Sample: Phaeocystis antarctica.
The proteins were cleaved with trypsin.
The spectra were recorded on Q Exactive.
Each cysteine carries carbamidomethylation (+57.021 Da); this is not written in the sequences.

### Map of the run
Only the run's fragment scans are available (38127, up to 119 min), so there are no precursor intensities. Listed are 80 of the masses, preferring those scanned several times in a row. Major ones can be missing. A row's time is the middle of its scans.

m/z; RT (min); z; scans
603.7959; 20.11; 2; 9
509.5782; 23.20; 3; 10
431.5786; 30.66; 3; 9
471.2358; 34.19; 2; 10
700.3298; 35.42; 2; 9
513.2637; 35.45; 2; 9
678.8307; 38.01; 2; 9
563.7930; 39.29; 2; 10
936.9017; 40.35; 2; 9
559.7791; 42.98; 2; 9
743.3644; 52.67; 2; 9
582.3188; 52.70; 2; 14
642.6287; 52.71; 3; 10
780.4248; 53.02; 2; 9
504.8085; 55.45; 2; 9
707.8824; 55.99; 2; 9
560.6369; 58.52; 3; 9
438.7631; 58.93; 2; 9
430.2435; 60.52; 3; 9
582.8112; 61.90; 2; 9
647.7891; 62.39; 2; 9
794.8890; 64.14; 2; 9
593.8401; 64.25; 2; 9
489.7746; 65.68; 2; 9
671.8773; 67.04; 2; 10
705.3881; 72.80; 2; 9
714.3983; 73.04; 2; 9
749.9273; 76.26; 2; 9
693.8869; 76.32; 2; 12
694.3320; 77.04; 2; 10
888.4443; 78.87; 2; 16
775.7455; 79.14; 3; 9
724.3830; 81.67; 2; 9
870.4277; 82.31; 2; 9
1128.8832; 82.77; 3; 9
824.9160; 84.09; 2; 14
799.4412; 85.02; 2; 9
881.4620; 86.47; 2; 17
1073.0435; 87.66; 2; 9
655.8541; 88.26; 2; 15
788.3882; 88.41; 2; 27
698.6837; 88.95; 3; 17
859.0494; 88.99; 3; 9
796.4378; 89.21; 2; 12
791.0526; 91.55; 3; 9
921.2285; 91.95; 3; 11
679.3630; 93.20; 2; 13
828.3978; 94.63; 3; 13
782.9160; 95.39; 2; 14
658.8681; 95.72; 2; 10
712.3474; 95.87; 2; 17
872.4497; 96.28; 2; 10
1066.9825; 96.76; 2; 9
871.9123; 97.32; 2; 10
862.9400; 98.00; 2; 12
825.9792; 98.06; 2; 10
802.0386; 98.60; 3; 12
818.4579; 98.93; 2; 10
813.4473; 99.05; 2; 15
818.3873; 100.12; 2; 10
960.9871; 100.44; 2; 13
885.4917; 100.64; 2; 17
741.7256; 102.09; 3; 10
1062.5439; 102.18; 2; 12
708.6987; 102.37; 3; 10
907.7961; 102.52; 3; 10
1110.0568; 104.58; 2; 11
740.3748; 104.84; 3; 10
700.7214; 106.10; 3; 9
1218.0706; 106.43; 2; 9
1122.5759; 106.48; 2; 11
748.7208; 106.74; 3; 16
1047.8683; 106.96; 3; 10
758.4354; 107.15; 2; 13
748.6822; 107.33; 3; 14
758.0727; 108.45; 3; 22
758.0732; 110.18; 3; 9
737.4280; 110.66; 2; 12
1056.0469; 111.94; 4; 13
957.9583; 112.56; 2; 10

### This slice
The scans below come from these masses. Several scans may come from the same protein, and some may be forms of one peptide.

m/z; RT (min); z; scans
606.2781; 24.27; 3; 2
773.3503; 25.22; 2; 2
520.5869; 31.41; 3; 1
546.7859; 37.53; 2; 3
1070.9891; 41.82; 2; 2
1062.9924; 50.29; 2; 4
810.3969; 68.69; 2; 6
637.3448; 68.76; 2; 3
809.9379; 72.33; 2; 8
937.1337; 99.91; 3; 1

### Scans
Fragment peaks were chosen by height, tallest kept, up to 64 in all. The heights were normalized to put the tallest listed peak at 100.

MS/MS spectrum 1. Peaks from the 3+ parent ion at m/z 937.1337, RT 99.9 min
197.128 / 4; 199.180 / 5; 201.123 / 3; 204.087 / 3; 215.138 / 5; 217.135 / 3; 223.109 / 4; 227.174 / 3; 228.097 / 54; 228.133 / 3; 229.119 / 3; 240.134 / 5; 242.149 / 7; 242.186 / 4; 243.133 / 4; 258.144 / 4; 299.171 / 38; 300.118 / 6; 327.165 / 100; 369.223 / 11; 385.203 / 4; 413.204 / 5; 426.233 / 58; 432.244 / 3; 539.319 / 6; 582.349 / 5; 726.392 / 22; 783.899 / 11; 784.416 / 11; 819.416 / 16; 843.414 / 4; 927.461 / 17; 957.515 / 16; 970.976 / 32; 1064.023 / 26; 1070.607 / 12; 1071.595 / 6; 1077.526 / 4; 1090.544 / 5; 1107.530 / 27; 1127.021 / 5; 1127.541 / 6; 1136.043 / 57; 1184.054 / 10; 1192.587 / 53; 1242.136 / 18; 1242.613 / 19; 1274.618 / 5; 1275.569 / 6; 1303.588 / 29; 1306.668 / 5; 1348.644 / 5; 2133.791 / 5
Putative IDs:
1. (ac)-ANVVLGSWSSEAPFSAAEVGPEGRPPR - fairly confident, 90%
Protein: NADH dehydrogenase [ubiquinone] 1 alpha subcomplex subunit 8 (PANT1444_LOCUS5050, A0A7S0HH60)
Assignments:
201.123: internal-EV-CO
228.097: b2
229.119: internal-EV
240.134: internal-LGS-H2O
258.144: internal-LGS
299.171: a3
327.165: b3
369.223: y3
426.233: b4
539.319: b5
582.349: y5
783.899: y15++
819.416: y16++
927.461: y18++
970.976: y19++
1064.023: y20++
1107.530: y21++
1127.021: y22-H2O++
1127.541: y22-NH3++
1136.043: y22++
1184.054: y23-NH3++
1192.587: y23++
1242.136: y24++

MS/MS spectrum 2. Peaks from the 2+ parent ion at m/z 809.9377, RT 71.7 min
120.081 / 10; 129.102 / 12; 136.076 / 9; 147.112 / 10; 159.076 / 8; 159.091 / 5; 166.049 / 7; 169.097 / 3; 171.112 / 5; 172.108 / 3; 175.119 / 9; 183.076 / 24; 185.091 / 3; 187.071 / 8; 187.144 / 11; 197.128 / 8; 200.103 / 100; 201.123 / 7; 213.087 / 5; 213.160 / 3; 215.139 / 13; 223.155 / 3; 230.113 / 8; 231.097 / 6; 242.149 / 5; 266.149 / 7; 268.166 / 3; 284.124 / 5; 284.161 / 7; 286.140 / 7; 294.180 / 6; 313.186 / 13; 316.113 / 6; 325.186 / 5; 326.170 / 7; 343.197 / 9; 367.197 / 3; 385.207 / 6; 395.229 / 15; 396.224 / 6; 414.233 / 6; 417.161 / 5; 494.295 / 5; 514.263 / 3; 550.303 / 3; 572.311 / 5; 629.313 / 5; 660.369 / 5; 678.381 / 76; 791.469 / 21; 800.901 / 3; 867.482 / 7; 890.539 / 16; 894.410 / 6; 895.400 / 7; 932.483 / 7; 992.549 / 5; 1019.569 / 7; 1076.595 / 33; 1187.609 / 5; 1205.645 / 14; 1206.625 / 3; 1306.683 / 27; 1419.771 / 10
Putative IDs:
1. AQITEGEVLPSVTFK - confident, 99%
Protein: Thioredoxin domain-containing protein (PANT1444_LOCUS19807, A0A7S0NEU8)
Assignments:
120.081: imm(F)
129.102: y1-H2O
147.112: y1
159.076: internal-EG-CO
172.108: a2
183.076: b2-NH3
185.091: internal-PS
187.071: internal-EG
187.144: internal-IT-CO
197.128: internal-IT-H2O
200.103: b2
201.123: internal-VT
213.087: internal-TE-H2O
213.160: internal-VL
215.139: internal-IT
231.097: internal-TE
242.149: internal-QI
266.149: internal-PSV-H2O
284.161: internal-PSV
286.140: internal-GEV
294.180: y2
313.186: b3
316.113: internal-EGE
325.186: internal-QIT-H2O
343.197: internal-QIT
385.207: internal-PSVT
395.229: y3
396.224: b4-H2O
414.233: b4
417.161: internal-TEGE
494.295: y4
660.369: y6-H2O
678.381: y6
791.469: y7
890.539: y8
1019.569: y9
1076.595: y10
1205.645: y11
1206.625: b12-H2O
1306.683: y12
1419.771: y13

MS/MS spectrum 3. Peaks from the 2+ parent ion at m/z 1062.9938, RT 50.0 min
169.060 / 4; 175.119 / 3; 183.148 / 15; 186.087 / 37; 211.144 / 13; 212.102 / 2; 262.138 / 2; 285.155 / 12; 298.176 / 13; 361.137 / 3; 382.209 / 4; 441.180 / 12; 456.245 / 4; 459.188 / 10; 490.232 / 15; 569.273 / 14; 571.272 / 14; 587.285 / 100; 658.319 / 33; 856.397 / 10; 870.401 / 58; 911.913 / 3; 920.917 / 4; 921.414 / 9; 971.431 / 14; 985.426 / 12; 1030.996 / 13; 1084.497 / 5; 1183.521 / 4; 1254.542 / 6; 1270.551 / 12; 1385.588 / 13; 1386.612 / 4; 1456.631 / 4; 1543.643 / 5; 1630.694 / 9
Putative IDs:
1. ANVPLSSADGEVDPDAPPMDK - confident, 99%
Protein: Mg-protoporphyrin IX chelatase (PANT1444_LOCUS14427, A0A7S0EX97)
Assignments:
169.060: b2-NH3
183.148: internal-PL-CO
186.087: b2
211.144: internal-PL
262.138: y2
285.155: b3
298.176: internal-PLS
361.137: internal-SSAD
382.209: b4
441.180: internal-PPMD
456.245: internal-PLSSA
490.232: y4
569.273: y5-H2O
571.272: internal-PLSSAD
587.285: y5
658.319: y6
870.401: y8
911.913: y18-H2O++
920.917: y18++
921.414: y18++ isotope
985.426: y9
1084.497: y10
1270.551: y12
1385.588: y13
1456.631: y14
1543.643: y15
1630.694: y16

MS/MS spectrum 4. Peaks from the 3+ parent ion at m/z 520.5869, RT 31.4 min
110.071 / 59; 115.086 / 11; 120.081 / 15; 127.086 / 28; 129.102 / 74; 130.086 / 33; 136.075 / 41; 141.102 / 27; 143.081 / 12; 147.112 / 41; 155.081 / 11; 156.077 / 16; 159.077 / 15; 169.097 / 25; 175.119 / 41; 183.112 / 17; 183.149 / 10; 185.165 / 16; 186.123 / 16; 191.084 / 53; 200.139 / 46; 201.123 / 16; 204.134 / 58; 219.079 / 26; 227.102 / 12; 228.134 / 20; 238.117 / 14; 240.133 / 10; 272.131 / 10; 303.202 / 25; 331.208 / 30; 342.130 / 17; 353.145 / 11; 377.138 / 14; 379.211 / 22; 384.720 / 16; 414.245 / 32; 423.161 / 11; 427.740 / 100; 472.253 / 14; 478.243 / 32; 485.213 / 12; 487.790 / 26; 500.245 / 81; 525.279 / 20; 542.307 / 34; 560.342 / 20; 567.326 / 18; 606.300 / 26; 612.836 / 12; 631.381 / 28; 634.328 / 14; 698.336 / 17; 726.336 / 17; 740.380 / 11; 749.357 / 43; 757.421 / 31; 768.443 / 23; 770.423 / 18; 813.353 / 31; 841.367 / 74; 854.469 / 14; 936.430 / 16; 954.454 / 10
Putative IDs:
1. DRVEPEDLQM(ox)GVR - confident, 99%
Protein: Mg-protoporphyrin IX chelatase (PANT1444_LOCUS14427, A0A7S0EX97)
Assignments:
175.119: y1
272.131: b2
331.208: y3
414.245: y4-CH4SO
472.253: a4
478.243: y4
500.245: b4
542.307: y5-CH4SO
606.300: y5
726.336: b6
841.367: b7
954.454: b8

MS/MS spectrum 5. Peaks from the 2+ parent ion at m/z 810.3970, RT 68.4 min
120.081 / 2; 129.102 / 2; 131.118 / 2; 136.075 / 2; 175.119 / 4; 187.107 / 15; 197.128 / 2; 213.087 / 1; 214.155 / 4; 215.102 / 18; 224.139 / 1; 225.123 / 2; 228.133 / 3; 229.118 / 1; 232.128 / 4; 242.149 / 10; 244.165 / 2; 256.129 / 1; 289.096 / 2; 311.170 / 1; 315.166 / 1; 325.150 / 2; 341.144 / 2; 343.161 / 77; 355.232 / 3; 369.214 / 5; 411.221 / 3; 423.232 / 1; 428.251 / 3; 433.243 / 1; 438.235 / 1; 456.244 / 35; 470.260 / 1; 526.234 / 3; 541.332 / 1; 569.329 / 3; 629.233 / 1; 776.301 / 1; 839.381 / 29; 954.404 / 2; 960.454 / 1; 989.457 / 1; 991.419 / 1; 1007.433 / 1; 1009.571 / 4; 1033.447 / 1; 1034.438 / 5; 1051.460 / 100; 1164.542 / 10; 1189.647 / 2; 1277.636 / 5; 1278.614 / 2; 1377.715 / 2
Putative IDs:
1. DVQLIPDGACQFTR - confident, 99%
Protein: Thioredoxin domain-containing protein (PANT1444_LOCUS19807, A0A7S0NEU8)
Assignments:
120.081: imm(F)
175.119: y1
187.107: a2
213.087: internal-PD
214.155: internal-QL-CO
215.102: b2
228.133: internal-VQ
242.149: internal-QL
289.096: internal-CQ
315.166: a3
325.150: b3-H2O
341.144: internal-PDGA
343.161: b3
355.232: internal-QLI
423.232: y3
428.251: a4
438.235: b4-H2O
456.244: b4
526.234: y9++
541.332: a5
569.329: b5
629.233: internal-PDGACQ
839.381: y7
954.404: y8
1033.447: y9-H2O
1034.438: y9-NH3
1051.460: y9
1164.542: y10
1277.636: y11

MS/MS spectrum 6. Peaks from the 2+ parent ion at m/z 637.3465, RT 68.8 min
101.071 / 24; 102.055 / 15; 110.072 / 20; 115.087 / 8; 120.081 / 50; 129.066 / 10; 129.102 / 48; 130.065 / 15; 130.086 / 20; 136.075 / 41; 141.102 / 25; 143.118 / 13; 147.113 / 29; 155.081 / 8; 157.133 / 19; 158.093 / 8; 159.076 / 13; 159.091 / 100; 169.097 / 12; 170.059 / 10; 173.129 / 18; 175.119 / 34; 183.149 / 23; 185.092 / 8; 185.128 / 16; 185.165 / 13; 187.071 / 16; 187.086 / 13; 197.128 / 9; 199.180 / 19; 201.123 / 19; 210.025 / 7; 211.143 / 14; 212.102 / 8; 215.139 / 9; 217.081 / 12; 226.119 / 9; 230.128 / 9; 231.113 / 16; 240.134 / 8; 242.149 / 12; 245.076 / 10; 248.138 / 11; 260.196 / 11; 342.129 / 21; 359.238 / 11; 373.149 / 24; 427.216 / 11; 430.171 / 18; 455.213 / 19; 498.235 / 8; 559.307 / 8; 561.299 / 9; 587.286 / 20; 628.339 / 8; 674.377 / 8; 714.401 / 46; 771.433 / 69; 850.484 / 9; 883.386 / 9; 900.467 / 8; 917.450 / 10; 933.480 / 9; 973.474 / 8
Putative IDs:
1. QFNGIPEDIIK - fairly confident, 90%
Protein: SEC63 domain-containing protein (PANT1444_LOCUS15775, A0A7S0HT05)
Assignments:
101.071: a1
102.055: imm(E)
120.081: imm(F)
129.102: y1-H2O
130.086: y1-NH3
147.113: y1
248.138: a2
260.196: y2
342.129: internal-PED
373.149: b3-NH3
430.171: b4-NH3
455.213: internal-IPED
628.339: precursor-H2O++
714.401: y6
883.386: b8-H2O

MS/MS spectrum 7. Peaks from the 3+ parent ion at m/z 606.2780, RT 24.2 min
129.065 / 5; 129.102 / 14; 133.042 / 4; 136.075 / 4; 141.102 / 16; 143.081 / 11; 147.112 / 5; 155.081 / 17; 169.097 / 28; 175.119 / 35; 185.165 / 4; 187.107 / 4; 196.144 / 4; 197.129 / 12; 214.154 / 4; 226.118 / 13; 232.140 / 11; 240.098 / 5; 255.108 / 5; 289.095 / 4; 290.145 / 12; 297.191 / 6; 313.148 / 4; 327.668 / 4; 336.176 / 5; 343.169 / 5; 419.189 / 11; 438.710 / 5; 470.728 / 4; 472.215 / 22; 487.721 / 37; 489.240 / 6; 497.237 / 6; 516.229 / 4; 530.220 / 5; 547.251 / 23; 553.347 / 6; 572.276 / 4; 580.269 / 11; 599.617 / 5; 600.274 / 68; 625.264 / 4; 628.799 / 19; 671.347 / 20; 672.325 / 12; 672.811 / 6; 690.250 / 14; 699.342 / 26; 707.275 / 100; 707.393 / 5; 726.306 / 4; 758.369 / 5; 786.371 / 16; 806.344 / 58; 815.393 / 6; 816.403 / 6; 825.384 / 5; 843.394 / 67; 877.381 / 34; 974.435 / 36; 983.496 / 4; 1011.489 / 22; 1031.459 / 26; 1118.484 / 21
Putative IDs:
1. DRAEQVSGPAVCQEDR - confident, 99%
Protein: CSD domain-containing protein (PANT1444_LOCUS5239, A0A7S0E9A9)
Assignments:
133.042: imm(C(cam))
141.102: internal-PA-CO
155.081: internal-GP
169.097: internal-PA
175.119: y1
187.107: internal-VS
226.118: internal-GPA
255.108: b2-NH3
289.095: internal-CQ
290.145: y2
313.148: internal-SGPA
343.169: b3
419.189: y3
470.728: b9++
472.215: b4
487.721: y8++
497.237: b10-H2O++
516.229: y9++
530.220: y4-NH3
547.251: y4
572.276: a5
600.274: b5
671.347: a6
690.250: y5-NH3
699.342: b6
707.275: y5
786.371: b7
806.344: y6
825.384: b8-H2O
843.394: b8
877.381: y7
974.435: y8
983.496: a10
1011.489: b10
1031.459: y9
1118.484: y10

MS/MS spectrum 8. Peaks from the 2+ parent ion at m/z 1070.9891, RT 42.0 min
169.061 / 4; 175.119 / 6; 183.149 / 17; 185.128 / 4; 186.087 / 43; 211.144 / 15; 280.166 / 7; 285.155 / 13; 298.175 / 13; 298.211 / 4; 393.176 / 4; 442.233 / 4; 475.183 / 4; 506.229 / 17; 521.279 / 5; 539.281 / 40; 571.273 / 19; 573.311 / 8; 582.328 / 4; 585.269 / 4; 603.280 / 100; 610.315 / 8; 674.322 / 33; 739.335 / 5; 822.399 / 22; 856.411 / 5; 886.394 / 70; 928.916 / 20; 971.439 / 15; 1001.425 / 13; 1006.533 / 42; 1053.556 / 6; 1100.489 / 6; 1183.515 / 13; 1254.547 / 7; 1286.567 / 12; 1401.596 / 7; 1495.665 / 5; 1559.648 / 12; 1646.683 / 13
Relative to scan 3, this peptide measures about 15.99 Da heavier. Shared peaks include scan 3's b2 and b3. Shifted by that mass: that scan's y4 to 506.229, y5 to 603.280, y6 to 674.322, y8 to 886.394, y9 to 1001.425.
Putative IDs:
1. ANVPLSSADGEVDPDAPPM(ox)DK - confident, 99%
Protein: Mg-protoporphyrin IX chelatase (PANT1444_LOCUS14427, A0A7S0EX97)
Assignments:
169.061: b2-NH3
183.149: internal-PL-CO
186.087: b2
211.144: internal-PL
280.166: internal-PLS-H2O
285.155: b3
298.175: internal-PLS
442.233: y4-CH4SO
506.229: y4
539.281: y5-CH4SO
571.273: internal-PLSSAD
582.328: b6
585.269: y5-H2O
603.280: y5
674.322: y6
822.399: y8-CH4SO
886.394: y8
928.916: y18++
1001.425: y9
1100.489: y10
1286.567: y12
1401.596: y13
1559.648: y15
1646.683: y16

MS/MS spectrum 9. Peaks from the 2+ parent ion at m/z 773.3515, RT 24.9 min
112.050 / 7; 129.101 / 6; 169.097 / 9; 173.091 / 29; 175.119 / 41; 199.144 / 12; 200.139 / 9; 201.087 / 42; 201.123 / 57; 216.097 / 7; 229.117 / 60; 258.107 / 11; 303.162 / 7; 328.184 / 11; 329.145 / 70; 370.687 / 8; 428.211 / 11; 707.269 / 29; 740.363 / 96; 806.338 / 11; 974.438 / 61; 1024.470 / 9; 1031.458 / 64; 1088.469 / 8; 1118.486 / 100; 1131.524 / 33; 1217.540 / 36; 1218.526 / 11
Relative to scan 7, this peptide measures about 271.12 Da lighter. Recurring here: that scan's y1, y5, y6, y8, y9 and y10. Shifted by that mass: scan 7's b4 to 201.087 (b2 here), b5 to 329.145 (b3 here), b6 to 428.211 (b4 here), b10 to 740.363 (b8 here).
Putative IDs:
1. AEQVSGPAVCQEDR - confident, 99%
Protein: CSD domain-containing protein (PANT1444_LOCUS5239, A0A7S0E9A9)
Assignments:
169.097: internal-PA
173.091: a2
175.119: y1
201.087: b2
258.107: internal-EQ
329.145: b3
428.211: b4
707.269: y5
740.363: b8
806.338: y6
974.438: y8
1031.458: y9
1118.486: y10
1217.540: y11

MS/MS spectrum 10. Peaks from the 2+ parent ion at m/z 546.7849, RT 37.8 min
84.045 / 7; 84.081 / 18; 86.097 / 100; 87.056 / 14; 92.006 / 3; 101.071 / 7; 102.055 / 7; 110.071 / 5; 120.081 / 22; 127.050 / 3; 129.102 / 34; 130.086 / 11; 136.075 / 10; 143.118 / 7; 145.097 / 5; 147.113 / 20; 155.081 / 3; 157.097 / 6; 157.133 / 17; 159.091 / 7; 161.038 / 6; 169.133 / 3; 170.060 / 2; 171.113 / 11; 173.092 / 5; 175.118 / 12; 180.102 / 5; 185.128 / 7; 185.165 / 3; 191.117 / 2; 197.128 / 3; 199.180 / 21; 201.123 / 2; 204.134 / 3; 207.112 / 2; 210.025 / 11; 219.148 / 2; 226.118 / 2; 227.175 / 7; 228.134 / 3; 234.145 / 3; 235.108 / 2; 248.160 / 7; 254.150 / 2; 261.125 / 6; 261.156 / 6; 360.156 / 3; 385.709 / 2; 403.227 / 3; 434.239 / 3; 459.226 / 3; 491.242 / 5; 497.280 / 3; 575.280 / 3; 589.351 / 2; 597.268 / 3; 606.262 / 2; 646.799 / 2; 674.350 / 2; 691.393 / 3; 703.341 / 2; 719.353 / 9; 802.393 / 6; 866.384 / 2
Putative IDs:
1. LLM(ox)LDTENK - confident, 99%
Protein: Mg-protoporphyrin IX chelatase (PANT1444_LOCUS14427, A0A7S0EX97)
Assignments:
84.045: imm(E-H2O)
84.081: imm(K-NH3)
86.097: imm(L/I)
87.056: imm(N)
102.055: imm(E)
129.102: y1-H2O
130.086: y1-NH3
147.113: y1
199.180: a2
227.175: b2
261.156: y2
491.242: y4
606.262: y5
719.353: y6
802.393: y7-CH4SO
866.384: y7

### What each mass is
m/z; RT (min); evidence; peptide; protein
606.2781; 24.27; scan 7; DRAEQVSGPAVCQEDR; CSD domain-containing protein (A0A7S0E9A9)
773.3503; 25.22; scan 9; AEQVSGPAVCQEDR; CSD domain-containing protein (A0A7S0E9A9)
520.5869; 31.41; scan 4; DRVEPEDLQM(ox)GVR; Mg-protoporphyrin IX chelatase (A0A7S0EX97)
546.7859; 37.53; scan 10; LLM(ox)LDTENK; Mg-protoporphyrin IX chelatase (A0A7S0EX97)
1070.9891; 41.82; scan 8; ANVPLSSADGEVDPDAPPM(ox)DK; Mg-protoporphyrin IX chelatase (A0A7S0EX97)
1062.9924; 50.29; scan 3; ANVPLSSADGEVDPDAPPMDK; Mg-protoporphyrin IX chelatase (A0A7S0EX97)
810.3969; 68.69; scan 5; DVQLIPDGACQFTR; Thioredoxin domain-containing protein (A0A7S0NEU8)
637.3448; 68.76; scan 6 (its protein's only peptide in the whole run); QFNGIPEDIIK; SEC63 domain-containing protein (A0A7S0HT05) (rests on one peptide)
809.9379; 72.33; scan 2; AQITEGEVLPSVTFK; Thioredoxin domain-containing protein (A0A7S0NEU8)
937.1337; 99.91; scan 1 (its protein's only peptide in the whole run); (ac)-ANVVLGSWSSEAPFSAAEVGPEGRPPR; NADH dehydrogenase [ubiquinone] 1 alpha subcomplex subunit 8 (A0A7S0HH60) (rests on one peptide)

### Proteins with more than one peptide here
- Scans 2 and 5: 2 peptides of Thioredoxin domain-containing protein (PANT1444_LOCUS19807, A0A7S0NEU8). These scans cover residues 17-31 and 131-144 of its 144 residues.
- Scans 3, 4, 8 and 10: 3 peptides of Mg-protoporphyrin IX chelatase (PANT1444_LOCUS14427, A0A7S0EX97). These scans cover residues 309-321, 613-633 and 655-663 of its 705 residues.
- Scans 7 and 9: 2 peptides of CSD domain-containing protein (PANT1444_LOCUS5239, A0A7S0E9A9). These scans cover residues 117-132 of its 164 residues.